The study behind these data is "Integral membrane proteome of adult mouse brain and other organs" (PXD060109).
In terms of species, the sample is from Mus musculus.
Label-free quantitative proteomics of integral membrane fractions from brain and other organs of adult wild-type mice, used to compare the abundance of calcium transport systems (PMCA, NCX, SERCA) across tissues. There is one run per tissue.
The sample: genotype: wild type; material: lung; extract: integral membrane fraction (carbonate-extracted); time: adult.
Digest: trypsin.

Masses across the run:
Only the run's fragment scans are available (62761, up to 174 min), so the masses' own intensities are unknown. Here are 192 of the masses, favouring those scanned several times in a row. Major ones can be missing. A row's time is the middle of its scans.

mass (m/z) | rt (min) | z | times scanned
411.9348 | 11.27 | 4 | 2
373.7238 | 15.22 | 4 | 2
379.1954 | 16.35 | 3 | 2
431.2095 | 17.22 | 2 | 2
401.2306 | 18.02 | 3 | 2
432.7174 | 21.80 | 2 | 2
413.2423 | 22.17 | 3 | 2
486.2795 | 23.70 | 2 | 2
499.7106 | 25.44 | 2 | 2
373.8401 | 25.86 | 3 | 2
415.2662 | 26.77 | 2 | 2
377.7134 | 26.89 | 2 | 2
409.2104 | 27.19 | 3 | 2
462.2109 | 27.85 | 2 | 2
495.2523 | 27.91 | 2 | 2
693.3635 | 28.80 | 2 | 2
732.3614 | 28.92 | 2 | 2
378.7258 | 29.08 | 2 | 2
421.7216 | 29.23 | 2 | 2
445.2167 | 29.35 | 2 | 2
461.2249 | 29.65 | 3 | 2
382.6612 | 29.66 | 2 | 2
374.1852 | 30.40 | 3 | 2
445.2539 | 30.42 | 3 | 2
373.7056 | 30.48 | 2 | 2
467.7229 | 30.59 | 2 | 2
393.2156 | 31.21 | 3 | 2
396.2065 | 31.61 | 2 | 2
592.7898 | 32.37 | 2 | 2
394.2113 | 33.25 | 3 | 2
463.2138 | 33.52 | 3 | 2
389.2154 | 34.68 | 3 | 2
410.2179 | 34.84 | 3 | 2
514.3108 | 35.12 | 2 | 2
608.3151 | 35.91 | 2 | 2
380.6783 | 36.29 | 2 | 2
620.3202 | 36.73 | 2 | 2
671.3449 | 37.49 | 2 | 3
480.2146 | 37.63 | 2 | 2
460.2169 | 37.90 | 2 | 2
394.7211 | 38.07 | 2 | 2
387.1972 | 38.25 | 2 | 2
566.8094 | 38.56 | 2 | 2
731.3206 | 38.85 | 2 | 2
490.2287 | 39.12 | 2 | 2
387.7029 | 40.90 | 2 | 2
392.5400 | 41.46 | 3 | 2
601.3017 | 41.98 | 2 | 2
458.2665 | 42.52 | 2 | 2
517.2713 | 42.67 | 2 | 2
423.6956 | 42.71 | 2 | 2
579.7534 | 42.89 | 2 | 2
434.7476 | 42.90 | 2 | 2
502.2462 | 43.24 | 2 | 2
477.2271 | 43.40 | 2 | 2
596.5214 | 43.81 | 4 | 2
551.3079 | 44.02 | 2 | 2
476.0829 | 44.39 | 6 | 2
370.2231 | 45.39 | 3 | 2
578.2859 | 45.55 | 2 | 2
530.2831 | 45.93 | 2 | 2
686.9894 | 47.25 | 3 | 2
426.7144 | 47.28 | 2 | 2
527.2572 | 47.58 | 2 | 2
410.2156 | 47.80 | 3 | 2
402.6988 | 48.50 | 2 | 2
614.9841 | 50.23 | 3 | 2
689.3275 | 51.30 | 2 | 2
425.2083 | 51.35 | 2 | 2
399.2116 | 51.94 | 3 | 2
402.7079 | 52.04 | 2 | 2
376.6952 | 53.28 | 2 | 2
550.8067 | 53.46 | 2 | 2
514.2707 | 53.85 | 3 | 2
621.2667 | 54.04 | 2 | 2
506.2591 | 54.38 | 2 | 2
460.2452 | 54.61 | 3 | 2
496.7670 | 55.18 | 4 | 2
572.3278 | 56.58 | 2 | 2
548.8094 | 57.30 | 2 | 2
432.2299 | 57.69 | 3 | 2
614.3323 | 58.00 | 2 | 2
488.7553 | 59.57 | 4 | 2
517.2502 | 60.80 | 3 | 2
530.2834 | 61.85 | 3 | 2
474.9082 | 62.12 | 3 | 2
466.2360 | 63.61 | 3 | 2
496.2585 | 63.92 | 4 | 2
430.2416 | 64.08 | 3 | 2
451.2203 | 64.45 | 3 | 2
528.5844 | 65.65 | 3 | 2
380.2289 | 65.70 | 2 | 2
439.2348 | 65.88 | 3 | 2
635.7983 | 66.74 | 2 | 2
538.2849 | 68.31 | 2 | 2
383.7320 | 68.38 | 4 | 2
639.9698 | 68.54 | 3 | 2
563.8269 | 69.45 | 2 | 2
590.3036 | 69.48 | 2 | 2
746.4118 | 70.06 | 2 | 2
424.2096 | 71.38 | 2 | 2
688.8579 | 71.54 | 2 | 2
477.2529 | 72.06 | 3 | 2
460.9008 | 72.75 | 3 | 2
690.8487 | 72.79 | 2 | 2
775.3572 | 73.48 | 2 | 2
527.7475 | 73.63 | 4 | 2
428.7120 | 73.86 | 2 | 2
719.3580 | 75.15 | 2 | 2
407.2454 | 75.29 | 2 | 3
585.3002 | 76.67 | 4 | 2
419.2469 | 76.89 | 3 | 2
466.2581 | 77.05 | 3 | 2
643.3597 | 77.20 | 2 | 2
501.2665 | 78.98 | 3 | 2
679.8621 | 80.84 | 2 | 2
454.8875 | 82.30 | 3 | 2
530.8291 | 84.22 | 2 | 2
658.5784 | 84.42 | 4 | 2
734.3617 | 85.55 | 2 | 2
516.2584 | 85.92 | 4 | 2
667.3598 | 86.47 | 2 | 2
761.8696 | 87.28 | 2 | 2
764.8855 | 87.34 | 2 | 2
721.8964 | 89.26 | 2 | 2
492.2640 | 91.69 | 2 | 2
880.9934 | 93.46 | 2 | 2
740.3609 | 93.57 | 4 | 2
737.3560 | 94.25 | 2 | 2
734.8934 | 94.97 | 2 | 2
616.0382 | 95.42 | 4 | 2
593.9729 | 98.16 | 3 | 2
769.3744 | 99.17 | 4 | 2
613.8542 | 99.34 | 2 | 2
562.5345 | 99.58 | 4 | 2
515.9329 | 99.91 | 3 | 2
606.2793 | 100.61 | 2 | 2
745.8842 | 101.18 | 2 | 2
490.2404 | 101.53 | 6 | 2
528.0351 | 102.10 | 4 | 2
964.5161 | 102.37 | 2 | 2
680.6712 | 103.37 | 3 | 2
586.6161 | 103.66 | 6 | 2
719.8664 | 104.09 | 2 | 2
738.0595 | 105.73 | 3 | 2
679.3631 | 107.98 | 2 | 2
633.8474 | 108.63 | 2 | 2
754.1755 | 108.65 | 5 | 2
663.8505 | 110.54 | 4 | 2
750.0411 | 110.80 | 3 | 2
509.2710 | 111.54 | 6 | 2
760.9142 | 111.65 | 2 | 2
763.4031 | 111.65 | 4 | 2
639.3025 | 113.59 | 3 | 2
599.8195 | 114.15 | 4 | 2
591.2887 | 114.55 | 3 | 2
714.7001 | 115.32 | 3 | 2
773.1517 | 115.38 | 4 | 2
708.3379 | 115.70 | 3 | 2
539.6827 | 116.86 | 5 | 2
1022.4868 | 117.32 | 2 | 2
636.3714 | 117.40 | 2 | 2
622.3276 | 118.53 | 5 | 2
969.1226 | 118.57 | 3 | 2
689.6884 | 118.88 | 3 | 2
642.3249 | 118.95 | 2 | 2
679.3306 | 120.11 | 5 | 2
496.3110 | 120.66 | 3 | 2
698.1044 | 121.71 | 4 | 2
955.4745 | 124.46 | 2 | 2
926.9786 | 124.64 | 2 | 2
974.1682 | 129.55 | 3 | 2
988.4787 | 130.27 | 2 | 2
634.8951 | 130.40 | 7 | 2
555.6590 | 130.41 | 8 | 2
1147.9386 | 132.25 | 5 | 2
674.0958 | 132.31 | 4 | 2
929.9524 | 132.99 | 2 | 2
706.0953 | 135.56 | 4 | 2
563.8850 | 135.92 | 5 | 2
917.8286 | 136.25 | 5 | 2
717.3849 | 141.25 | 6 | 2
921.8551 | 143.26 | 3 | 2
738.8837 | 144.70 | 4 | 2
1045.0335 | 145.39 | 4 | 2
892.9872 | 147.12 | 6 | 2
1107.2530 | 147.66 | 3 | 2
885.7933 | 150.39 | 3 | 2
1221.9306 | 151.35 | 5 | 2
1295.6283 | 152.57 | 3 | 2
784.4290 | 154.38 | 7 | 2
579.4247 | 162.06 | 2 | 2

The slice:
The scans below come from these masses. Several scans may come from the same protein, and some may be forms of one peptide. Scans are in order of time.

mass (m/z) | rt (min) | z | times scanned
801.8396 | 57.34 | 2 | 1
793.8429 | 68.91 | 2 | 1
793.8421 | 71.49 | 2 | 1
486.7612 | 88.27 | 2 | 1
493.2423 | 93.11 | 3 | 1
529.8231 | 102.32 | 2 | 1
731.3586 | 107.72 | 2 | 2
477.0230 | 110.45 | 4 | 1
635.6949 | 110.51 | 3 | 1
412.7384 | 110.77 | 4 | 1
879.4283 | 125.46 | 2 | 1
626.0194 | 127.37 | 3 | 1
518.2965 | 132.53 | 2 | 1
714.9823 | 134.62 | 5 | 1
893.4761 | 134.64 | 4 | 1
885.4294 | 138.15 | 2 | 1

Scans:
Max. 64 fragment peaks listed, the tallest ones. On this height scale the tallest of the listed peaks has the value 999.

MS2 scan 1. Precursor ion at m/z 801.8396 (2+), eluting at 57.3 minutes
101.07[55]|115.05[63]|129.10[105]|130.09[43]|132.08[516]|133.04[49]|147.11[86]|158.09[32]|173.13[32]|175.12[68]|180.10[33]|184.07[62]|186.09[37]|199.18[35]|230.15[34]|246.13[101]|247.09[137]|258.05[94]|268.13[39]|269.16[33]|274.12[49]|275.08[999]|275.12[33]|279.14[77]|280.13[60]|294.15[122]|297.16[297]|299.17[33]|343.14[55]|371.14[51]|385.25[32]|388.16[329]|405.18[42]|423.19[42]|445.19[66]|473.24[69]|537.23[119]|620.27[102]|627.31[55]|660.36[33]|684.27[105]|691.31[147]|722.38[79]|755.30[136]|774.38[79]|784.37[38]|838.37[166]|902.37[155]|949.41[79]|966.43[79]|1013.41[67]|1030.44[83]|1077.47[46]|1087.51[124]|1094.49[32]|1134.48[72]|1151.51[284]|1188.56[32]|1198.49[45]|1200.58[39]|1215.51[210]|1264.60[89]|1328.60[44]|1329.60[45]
Explained peaks:
147.11,y_1
294.15,y_2
423.19,y_3
537.23,y_4
684.27,y_5
755.30,y_6
902.37,y_7
1030.44,y_8
1215.51,y_10
1328.60,y_11
275.08,b_2
388.16,b_3
445.19,b_4
129.10,y_1-H2O
130.09,y_1-NH3
230.15,y_2-CH4SO
405.18,y_3-H2O
620.27,y_5-CH4SO
691.31,y_6-CH4SO
838.37,y_7-CH4SO
966.43,y_8-CH4SO
1013.41,y_8-NH3
1094.49,y_9-CH4SO
1151.51,y_10-CH4SO
1198.49,y_10-NH3
1264.60,y_11-CH4SO
258.05,b_2-NH3
371.14,b_3-NH3
247.09,a_2
158.09,internal-GQ-CO
186.09,internal-GQ
246.13,internal-C[+57.0215]I-CO
274.12,internal-C[+57.0215]I
299.17,internal-IGQ
101.07,Q immonium
133.04,C(cam) immonium
1329.60,y_11+i
Sequence: NC[+57.0215]IGQQFAM[+15.9949]NEM[+15.9949]K, secure

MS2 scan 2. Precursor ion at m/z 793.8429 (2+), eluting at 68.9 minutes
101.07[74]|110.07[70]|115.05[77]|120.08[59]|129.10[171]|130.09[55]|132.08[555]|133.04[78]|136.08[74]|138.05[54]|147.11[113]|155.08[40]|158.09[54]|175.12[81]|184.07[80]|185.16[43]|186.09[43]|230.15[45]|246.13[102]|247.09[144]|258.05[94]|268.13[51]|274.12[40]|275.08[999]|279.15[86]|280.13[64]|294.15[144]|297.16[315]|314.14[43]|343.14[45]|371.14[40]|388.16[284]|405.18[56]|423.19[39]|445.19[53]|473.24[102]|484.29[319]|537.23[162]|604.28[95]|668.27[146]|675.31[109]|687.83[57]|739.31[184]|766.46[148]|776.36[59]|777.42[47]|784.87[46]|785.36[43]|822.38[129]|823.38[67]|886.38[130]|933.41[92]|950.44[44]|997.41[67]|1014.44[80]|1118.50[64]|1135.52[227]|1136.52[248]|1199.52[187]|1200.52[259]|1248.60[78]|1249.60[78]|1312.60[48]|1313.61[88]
Against scan 1, this peptide measures about 15.99 Da lighter. The peaks in common include scan 1's b_2, b_3, b_4, y_1, y_2, y_3 and y_4. Shifted by that mass: scan 1's y_5 to 668.27, y_6 to 739.31, y_7 to 886.38, y_8 to 1014.44, y_10 to 1199.52.
Explained peaks:
147.11,y_1
294.15,y_2
423.19,y_3
537.23,y_4
668.27,y_5
739.31,y_6
886.38,y_7
1014.44,y_8
1199.52,y_10
1312.60,y_11
275.08,b_2
388.16,b_3
445.19,b_4
129.10,y_1-H2O
130.09,y_1-NH3
230.15,y_2-CH4SO
405.18,y_3-H2O
473.24,y_4-CH4SO
604.28,y_5-CH4SO
675.31,y_6-CH4SO
822.38,y_7-CH4SO
950.44,y_8-CH4SO
997.41,y_8-NH3
1135.52,y_10-CH4SO
1248.60,y_11-CH4SO
258.05,b_2-NH3
371.14,b_3-NH3
247.09,a_2
314.14,internal-GQQ
101.07,Q immonium
120.08,F immonium
133.04,C(cam) immonium
1136.52,y_10-CH4SO+i
1200.52,y_10+i
1249.60,y_11-CH4SO+i
Sequence: NC[+57.0215]IGQQFAMNEM[+15.9949]K, secure

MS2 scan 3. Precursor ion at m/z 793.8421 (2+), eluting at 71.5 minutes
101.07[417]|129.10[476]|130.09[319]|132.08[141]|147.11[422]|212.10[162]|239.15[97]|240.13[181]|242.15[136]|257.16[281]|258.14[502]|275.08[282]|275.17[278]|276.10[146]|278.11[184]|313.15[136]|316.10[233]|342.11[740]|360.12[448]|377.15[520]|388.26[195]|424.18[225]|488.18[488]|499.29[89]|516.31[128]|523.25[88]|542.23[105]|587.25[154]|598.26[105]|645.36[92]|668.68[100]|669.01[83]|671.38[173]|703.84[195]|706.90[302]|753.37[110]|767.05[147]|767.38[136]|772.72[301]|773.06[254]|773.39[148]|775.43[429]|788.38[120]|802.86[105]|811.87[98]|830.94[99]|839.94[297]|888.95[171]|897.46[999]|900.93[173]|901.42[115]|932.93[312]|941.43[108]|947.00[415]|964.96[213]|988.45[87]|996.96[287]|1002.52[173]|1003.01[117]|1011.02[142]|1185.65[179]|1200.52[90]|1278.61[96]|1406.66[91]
Explained peaks:
147.11,y_1
275.08,b_2
129.10,y_1-H2O
130.09,y_1-NH3
101.07,Q immonium
Sequence: NC[+57.0215]IGQQFAM[+15.9949]NEMK, uncertain or NC[+57.0215]IGQQFAMNEM[+15.9949]K, outside chance
The peaks do not settle the modification site.

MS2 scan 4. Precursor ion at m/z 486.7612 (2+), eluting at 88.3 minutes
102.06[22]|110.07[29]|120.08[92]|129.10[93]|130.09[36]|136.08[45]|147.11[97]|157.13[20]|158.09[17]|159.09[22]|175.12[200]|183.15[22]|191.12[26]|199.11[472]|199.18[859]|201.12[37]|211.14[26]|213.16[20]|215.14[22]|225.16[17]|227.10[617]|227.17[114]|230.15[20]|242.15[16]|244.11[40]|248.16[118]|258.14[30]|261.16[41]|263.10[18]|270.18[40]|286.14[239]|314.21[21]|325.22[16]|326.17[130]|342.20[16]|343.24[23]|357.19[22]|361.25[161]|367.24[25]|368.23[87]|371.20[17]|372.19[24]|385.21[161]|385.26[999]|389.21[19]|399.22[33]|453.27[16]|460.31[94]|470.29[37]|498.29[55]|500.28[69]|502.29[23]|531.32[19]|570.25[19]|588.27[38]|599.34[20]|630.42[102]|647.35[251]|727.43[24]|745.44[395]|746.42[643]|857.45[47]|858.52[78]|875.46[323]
Explained peaks:
175.12,y_1
385.26,y_3
500.28,y_4
647.35,y_5
746.42,y_6
875.46,y_7
227.10,b_2
326.17,b_3
588.27,b_5
158.09,y_1-NH3
367.24,y_3-H2O
368.23,y_3-NH3
857.45,y_7-H2O
570.25,b_5-H2O
199.11,a_2
183.15,internal-PL-CO
211.14,internal-PL
263.10,internal-FD
102.06,E immonium
120.08,F immonium
Sequence: PEVFDPLR, secure

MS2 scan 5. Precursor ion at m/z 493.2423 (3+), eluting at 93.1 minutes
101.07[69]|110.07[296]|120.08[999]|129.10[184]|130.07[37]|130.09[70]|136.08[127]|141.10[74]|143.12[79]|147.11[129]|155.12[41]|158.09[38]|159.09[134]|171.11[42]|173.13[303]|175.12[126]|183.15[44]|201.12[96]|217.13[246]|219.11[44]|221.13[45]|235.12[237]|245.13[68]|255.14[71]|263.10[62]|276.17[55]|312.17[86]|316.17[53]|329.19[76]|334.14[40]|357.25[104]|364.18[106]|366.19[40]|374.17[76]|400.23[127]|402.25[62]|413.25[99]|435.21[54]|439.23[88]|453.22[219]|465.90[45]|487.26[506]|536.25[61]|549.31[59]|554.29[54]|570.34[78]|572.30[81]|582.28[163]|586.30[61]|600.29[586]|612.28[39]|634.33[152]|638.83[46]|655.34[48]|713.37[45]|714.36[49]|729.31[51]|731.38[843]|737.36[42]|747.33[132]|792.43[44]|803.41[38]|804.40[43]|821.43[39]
Explained peaks:
175.12,y_1
329.19,y_3
400.23,y_4
487.26,y_5
634.33,y_6
731.38,y_7
366.19,y_7(2+)
235.12,b_2
453.22,b_4
600.29,b_5
747.33,b_6
374.17,b_6(2+)
158.09,y_1-NH3
255.14,y_2-NH3
312.17,y_3-NH3
713.37,y_7-H2O
714.36,y_7-NH3
364.18,b_3-H2O
435.21,b_4-H2O
582.28,b_5-H2O
729.31,b_6-H2O
572.30,a_5
217.13,internal-PF-CO
245.13,internal-PF
316.17,internal-PFA
110.07,H immonium
120.08,F immonium
Sequence: HPFAFM[+15.9949]PFSAGPR, probable

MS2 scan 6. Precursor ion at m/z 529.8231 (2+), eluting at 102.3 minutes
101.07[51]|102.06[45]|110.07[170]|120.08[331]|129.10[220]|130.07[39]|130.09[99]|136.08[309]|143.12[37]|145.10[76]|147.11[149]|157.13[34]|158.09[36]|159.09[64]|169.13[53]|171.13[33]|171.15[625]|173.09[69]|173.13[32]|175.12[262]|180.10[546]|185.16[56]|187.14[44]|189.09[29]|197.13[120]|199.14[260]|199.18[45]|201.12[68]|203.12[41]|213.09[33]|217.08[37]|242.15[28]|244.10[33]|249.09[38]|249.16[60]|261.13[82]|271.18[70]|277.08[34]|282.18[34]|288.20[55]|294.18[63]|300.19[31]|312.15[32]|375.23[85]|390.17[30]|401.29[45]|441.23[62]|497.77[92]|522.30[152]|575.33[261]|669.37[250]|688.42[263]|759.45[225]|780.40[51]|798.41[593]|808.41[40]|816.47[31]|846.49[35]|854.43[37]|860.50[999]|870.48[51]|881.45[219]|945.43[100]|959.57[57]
Explained peaks:
175.12,y_1
288.20,y_2
401.29,y_3
575.33,y_4
688.42,y_5
759.45,y_6
860.50,y_7
959.57,y_8
199.14,b_2
300.19,b_3
158.09,y_1-NH3
271.18,y_2-NH3
282.18,b_3-H2O
171.15,a_2
Sequence: VVTALC[+71.0371]LLR, probable

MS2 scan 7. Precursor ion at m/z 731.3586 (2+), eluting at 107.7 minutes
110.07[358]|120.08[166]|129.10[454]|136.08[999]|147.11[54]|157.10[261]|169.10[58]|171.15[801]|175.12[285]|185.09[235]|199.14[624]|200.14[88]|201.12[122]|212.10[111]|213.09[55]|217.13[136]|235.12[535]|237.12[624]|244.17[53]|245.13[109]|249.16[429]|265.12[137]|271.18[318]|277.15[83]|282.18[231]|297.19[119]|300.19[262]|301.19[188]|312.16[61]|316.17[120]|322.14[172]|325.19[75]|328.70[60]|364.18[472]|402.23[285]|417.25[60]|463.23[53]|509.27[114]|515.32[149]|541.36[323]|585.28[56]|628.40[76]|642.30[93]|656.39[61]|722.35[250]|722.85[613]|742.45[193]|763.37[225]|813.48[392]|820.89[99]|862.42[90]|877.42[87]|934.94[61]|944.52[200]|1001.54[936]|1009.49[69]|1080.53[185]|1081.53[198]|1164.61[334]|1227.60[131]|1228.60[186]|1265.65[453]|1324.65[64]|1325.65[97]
Explained peaks:
175.12,y_1
862.42,y_8
1009.49,y_9
1080.53,y_10
1227.60,y_11
1324.65,y_12
235.12,b_2
312.16,y_3-NH3
364.18,b_3-H2O
722.35,p-H2O(2+)
316.17,internal-PFA
463.23,internal-PFAF
110.07,H immonium
120.08,F immonium
1081.53,y_10+i
1228.60,y_11+i
1325.65,y_12+i
Sequence: HPFAFMPFSAGPR, secure

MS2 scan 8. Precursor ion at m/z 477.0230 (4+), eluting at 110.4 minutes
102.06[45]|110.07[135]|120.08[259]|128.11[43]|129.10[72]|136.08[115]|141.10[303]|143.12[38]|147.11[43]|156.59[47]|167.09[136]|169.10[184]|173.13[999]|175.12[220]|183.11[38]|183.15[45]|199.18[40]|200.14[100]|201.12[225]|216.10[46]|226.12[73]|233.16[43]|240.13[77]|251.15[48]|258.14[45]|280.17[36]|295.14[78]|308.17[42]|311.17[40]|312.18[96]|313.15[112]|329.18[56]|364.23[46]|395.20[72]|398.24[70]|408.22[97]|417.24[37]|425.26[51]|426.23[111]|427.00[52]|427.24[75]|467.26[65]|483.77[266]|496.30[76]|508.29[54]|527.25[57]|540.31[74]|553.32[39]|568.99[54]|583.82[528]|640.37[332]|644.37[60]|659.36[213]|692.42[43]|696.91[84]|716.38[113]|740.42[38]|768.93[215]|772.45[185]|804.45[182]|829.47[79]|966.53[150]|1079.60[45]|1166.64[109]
Explained peaks: none
Sequence: not identified

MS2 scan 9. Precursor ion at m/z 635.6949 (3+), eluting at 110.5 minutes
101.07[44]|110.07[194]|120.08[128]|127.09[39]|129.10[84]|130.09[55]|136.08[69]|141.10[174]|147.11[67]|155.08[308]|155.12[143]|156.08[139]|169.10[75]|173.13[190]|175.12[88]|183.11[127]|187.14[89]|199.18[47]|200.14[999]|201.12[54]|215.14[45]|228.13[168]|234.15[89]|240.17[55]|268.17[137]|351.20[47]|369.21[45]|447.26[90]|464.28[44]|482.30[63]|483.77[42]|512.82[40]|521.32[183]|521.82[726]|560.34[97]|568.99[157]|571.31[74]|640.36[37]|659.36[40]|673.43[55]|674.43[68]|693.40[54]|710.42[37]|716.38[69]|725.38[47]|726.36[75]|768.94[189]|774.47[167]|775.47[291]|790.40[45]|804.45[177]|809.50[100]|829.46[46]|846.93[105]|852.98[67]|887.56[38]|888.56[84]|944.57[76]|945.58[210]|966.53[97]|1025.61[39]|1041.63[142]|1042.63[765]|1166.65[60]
Explained peaks:
175.12,y_1
716.38,y_5
829.46,y_6
966.53,y_7
483.77,y_7(2+)
1166.65,y_9
640.36,y_10(2+)
804.45,y_14(2+)
852.98,y_15(2+)
568.99,y_15(3+)
201.12,b_2
369.21,b_4
768.94,b_15(2+)
183.11,b_2-H2O
351.20,b_4-H2O
173.13,a_2
110.07,H immonium
136.08,Y immonium
Sequence: SLPAGSLISLHIYALH[+57.0215]R, favoured

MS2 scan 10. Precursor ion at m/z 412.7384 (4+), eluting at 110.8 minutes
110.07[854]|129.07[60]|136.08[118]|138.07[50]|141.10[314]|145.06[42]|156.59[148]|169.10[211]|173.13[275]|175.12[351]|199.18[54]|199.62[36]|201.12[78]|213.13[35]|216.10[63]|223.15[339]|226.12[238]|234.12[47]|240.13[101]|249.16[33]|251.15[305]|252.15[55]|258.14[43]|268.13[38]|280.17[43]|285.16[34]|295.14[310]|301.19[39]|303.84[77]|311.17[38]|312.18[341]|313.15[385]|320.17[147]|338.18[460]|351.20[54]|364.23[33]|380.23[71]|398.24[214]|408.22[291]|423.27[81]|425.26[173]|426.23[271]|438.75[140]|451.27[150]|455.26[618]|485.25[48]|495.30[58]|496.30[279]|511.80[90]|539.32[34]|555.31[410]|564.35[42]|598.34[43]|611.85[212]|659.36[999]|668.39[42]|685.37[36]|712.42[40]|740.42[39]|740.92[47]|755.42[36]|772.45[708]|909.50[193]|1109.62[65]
Explained peaks:
175.12,y_1
312.18,y_2
425.26,y_3
213.13,y_3(2+)
496.30,y_4
659.36,y_5
772.45,y_6
909.50,y_7
455.26,y_7(2+)
303.84,y_7(3+)
511.80,y_8(2+)
1109.62,y_9
555.31,y_9(2+)
611.85,y_10(2+)
668.39,y_11(2+)
740.42,y_13(2+)
169.10,b_2
226.12,b_3
313.15,b_4
426.23,b_5
539.32,b_6
438.75,b_9(2+)
755.42,y_6-NH3
295.14,b_4-H2O
408.22,b_5-H2O
141.10,a_2
285.16,a_4
398.24,a_5
129.07,internal-AG
145.06,internal-GS
173.13,internal-SL-CO
201.12,internal-SL
216.10,internal-AGS
223.15,internal-LH-CO
240.13,internal-GSL-H2O
251.15,internal-LH
258.14,internal-GSL
320.17,internal-SLH-H2O
338.18,internal-SLH
364.23,internal-LHI
451.27,internal-ISLH
485.25,internal-HIYA
110.07,H immonium
136.08,Y immonium
740.92,y_13(2+)+i
Sequence: PAGSLISLHIYALHR, secure

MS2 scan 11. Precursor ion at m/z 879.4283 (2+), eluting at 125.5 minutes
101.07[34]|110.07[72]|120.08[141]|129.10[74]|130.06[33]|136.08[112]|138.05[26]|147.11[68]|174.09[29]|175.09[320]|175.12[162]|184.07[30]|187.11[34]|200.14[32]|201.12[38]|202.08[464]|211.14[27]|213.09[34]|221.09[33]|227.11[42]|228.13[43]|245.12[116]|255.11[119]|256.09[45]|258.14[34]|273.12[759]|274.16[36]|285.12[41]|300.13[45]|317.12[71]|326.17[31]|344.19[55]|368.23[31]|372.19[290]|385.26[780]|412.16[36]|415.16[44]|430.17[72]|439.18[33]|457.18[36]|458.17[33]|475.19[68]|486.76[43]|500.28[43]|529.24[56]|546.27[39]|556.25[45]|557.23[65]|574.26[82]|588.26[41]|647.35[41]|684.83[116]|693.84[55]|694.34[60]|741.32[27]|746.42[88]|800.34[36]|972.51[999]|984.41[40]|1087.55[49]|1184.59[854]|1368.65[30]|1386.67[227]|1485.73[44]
Against scan 4, the neutral mass is about 785.33 Da heavier. Shared peaks include scan 4's y_1, y_3, y_4, y_5 and y_6.
Explained peaks:
175.12,y_1
385.26,y_3
500.28,y_4
647.35,y_5
746.42,y_6
972.51,y_8
486.76,y_8(2+)
1087.55,y_9
1184.59,y_10
1386.67,y_11
693.84,y_11(2+)
1485.73,y_12
202.08,b_2
273.12,b_3
372.19,b_4
574.26,b_5
368.23,y_3-NH3
1368.65,y_11-H2O
684.83,y_11-H2O(2+)
184.07,b_2-H2O
255.11,b_3-H2O
256.09,b_3-NH3
556.25,b_5-H2O
557.23,b_5-NH3
174.09,a_2
245.12,a_3
344.19,a_4
546.27,a_5
211.14,internal-PL
213.09,internal-PD
258.14,internal-SAV
300.13,internal-W[+15.9949]P
326.17,internal-PEV
415.16,internal-W[+15.9949]PD
439.18,internal-PDPE
588.26,internal-PEVFD
120.08,F immonium
694.34,y_11(2+)+i
Sequence: NSAVW[+15.9949]PDPEVFDPLR, probable

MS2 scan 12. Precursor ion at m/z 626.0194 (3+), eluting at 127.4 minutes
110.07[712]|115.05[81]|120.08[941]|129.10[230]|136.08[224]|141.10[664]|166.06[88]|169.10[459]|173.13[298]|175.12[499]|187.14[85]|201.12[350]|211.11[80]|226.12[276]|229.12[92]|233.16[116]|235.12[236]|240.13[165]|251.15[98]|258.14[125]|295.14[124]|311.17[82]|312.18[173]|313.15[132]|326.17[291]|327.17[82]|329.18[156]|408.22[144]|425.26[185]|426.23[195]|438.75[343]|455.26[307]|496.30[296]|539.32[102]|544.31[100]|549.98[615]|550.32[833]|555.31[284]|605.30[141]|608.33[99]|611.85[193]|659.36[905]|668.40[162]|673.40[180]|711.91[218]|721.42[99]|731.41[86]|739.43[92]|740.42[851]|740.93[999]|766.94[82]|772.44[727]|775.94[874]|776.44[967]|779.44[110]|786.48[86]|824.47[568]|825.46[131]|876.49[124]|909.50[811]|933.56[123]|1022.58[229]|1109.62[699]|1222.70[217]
Against scan 10, the neutral mass is about 228.11 Da heavier. Recurring here: scan 10's y_6, y_7, y_7(2+), y_9, y_9(2+), y_10(2+), y_11(2+) and y_13(2+).
Explained peaks:
175.12,y_1
312.18,y_2
425.26,y_3
496.30,y_4
659.36,y_5
772.44,y_6
909.50,y_7
455.26,y_7(2+)
1022.58,y_8
1109.62,y_9
555.31,y_9(2+)
1222.70,y_10
611.85,y_10(2+)
668.40,y_11(2+)
711.91,y_12(2+)
740.42,y_13(2+)
775.94,y_14(2+)
824.47,y_15(2+)
549.98,y_15(3+)
229.12,b_2
326.17,b_3
731.41,y_13-H2O(2+)
766.94,y_14-H2O(2+)
211.11,b_2-H2O
201.12,a_2
141.10,internal-PA-CO
169.10,internal-PA
226.12,internal-PAG
240.13,internal-GSL-H2O
251.15,internal-LH
258.14,internal-GSL
313.15,internal-PAGS
329.18,internal-AGSL
426.23,internal-PAGSL
539.32,internal-PAGSLI
110.07,H immonium
136.08,Y immonium
550.32,y_15(3+)+i
740.93,y_13(2+)+i
776.44,y_14(2+)+i
Sequence: [+27.9949]-SLPAGSLISLHIYALHR, probable

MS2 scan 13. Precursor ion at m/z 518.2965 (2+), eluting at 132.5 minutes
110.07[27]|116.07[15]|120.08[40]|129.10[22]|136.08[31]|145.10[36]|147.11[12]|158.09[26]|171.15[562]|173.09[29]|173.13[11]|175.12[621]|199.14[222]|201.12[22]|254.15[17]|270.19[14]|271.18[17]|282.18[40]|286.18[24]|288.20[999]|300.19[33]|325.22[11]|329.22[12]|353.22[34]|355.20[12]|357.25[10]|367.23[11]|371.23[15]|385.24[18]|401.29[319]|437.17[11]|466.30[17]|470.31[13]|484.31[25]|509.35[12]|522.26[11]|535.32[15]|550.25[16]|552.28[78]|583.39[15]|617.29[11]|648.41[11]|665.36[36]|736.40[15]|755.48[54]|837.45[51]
Relative to scan 6, this peptide measures about 23.05 Da lighter. The peaks in common include scan 6's b_2, b_3, y_1, y_2 and y_3. Shifted by that mass: scan 6's y_4 to 552.28, y_5 to 665.36, y_6 to 736.40, y_7 to 837.45.
Explained peaks:
175.12,y_1
288.20,y_2
401.29,y_3
552.28,y_4
665.36,y_5
736.40,y_6
837.45,y_7
199.14,b_2
300.19,b_3
371.23,b_4
484.31,b_5
158.09,y_1-NH3
270.19,y_2-H2O
271.18,y_2-NH3
282.18,b_3-H2O
353.22,b_4-H2O
466.30,b_5-H2O
617.29,b_6-H2O
171.15,a_2
145.10,internal-TA-CO
173.09,internal-TA
173.13,internal-VT-CO
201.12,internal-VT
286.18,internal-TAL
385.24,internal-VTAL
437.17,internal-TALC[+47.9847]
Sequence: VVTALC[+47.9847]LLR, probable

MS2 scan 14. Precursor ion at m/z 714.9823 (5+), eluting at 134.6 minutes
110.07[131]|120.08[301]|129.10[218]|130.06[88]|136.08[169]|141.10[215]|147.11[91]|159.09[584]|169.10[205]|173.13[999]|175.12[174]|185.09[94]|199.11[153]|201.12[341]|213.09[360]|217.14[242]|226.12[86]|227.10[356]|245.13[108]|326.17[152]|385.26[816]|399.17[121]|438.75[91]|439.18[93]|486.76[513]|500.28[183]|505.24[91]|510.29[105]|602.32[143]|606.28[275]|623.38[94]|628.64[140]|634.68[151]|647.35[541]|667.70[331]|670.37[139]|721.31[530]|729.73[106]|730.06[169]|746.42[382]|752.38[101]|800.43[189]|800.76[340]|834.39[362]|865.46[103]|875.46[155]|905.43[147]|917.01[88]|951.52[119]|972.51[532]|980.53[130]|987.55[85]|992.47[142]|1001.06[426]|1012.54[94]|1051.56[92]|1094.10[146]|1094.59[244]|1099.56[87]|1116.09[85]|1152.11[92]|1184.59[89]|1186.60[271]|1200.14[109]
Relative to scan 4, the neutral mass is about 2598.37 Da heavier. Recurring here: scan 4's y_1, y_3, y_4, y_5, y_6 and y_7.
Explained peaks:
175.12,y_1
385.26,y_3
500.28,y_4
647.35,y_5
746.42,y_6
875.46,y_7
972.51,y_8
486.76,y_8(2+)
1184.59,y_10
201.12,b_2
173.13,a_2
141.10,internal-PA-CO
169.10,internal-PA
185.09,internal-PD-CO
199.11,internal-PE-CO
213.09,internal-PD
226.12,internal-PAG
227.10,internal-PE
326.17,internal-PEV
399.17,internal-WPD
110.07,H immonium
120.08,F immonium
136.08,Y immonium
159.09,W immonium
Sequence: SLPAGSLISLHIYALHRNSAVWPDPEVFDPLR, probable
Probable second peptide in the scan: MLSSFLTEDLFK (2+, m/z 715.86): y_1 147.11, b_2 245.13, y_6 752.38, y_7 865.46, y_8 1012.54, y_9 1099.56, y_10 1186.60

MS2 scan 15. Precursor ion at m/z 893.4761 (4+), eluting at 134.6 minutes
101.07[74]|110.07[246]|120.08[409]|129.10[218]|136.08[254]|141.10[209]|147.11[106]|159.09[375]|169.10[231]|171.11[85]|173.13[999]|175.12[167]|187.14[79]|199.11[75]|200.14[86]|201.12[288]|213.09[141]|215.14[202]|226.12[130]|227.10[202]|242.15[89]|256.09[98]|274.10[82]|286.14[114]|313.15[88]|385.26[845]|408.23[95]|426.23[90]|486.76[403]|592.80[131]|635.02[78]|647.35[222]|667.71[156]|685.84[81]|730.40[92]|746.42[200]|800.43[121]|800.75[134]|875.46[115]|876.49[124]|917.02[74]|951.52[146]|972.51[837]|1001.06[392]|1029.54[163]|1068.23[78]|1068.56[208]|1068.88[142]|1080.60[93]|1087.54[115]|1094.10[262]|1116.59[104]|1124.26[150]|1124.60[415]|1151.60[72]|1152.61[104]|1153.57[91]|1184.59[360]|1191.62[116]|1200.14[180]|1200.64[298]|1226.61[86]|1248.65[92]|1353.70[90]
The same neutral mass as scan 14, in a different charge state and at about the same time. The peaks in common include that scan's y_1, y_3, y_5, y_6, y_7, y_8, y_8(2+) and y_10.
Explained peaks:
175.12,y_1
385.26,y_3
647.35,y_5
746.42,y_6
875.46,y_7
972.51,y_8
486.76,y_8(2+)
1087.54,y_9
1184.59,y_10
592.80,y_10(2+)
685.84,y_11(2+)
1191.62,y_20(2+)
1068.23,y_28(3+)
1124.26,y_30(3+)
201.12,b_2
426.23,b_5
408.23,b_5-H2O
173.13,a_2
141.10,internal-PA-CO
169.10,internal-PA
171.11,internal-AV
199.11,internal-PE-CO
213.09,internal-PD
226.12,internal-PAG
227.10,internal-PE
313.15,internal-PAGS
110.07,H immonium
120.08,F immonium
136.08,Y immonium
159.09,W immonium
1068.56,y_28(3+)+i
1124.60,y_30(3+)+i
Sequence: SLPAGSLISLHIYALHRNSAVWPDPEVFDPLR, probable

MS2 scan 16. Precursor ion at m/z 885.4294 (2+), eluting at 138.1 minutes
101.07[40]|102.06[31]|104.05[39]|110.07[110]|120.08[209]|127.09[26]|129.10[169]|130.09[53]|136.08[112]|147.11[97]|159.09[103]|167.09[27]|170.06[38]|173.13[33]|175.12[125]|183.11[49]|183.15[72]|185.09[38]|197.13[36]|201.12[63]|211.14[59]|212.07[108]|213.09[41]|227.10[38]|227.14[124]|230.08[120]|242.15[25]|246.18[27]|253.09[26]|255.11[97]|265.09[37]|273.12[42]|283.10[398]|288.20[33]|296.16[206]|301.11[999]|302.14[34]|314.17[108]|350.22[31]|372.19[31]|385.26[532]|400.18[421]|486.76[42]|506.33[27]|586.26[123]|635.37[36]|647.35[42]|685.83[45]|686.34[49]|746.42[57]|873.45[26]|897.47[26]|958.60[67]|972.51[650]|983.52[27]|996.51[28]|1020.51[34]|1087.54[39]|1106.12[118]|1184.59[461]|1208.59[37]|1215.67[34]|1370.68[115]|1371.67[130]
Against scan 11, this peptide measures about 12.00 Da heavier. Recurring here: that scan's y_1, y_3, y_5, y_6, y_8, y_8(2+), y_9 and y_10. Shifted by that mass: scan 11's b_5 to 586.26.
Explained peaks:
175.12,y_1
288.20,y_2
385.26,y_3
647.35,y_5
746.42,y_6
972.51,y_8
486.76,y_8(2+)
1087.54,y_9
1184.59,y_10
1370.68,y_11
230.08,b_2
301.11,b_3
400.18,b_4
586.26,b_5
212.07,b_2-H2O
283.10,b_3-H2O
273.12,a_3
372.19,a_4
183.15,internal-PL-CO
185.09,internal-PD-CO
211.14,internal-PL
213.09,internal-PD
227.10,internal-PE
102.06,E immonium
120.08,F immonium
159.09,W immonium
1371.67,y_11+i
Sequence: [+27.9949]-NSAVWPDPEVFDPLR, probable

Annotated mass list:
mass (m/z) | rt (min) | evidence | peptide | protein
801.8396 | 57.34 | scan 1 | NC[+57.0215]IGQQFAM[+15.9949]NEM[+15.9949]K | Cyp4b1
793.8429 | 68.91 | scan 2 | NC[+57.0215]IGQQFAMNEM[+15.9949]K | Cyp4b1
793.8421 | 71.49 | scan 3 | NC[+57.0215]IGQQFAM[+15.9949]NEMK (only a guess) | Cyp4b1, if the peptide is right
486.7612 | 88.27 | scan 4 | PEVFDPLR | Cyp4b1
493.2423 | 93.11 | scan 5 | HPFAFM[+15.9949]PFSAGPR | Cyp4b1
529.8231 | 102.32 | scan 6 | VVTALC[+71.0371]LLR | Cyp4b1
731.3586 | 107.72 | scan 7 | HPFAFMPFSAGPR | Cyp4b1
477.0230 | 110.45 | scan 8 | unassigned | -
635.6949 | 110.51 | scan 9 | SLPAGSLISLHIYALH[+57.0215]R (uncertain) | Cyp4b1, if the peptide is right
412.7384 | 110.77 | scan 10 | PAGSLISLHIYALHR | Cyp4b1
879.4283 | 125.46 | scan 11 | NSAVW[+15.9949]PDPEVFDPLR | Cyp4b1
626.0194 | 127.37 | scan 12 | [+27.9949]-SLPAGSLISLHIYALHR | Cyp4b1
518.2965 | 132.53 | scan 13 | VVTALC[+47.9847]LLR | Cyp4b1
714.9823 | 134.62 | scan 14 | SLPAGSLISLHIYALHRNSAVWPDPEVFDPLR | Cyp4b1
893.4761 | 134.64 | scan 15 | SLPAGSLISLHIYALHRNSAVWPDPEVFDPLR | Cyp4b1
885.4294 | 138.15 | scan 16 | [+27.9949]-NSAVWPDPEVFDPLR | Cyp4b1

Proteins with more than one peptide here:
- Scans 1, 2, 4, 5, 6, 7, 10, 11, 12, 13, 14, 15 and 16: 8 peptides of Cytochrome P450 4B1 (Cyp4b1, Q64462). These scans cover residues 398-429 and 439-473 of its 511 residues. Scans 3 and 9 may belong here too.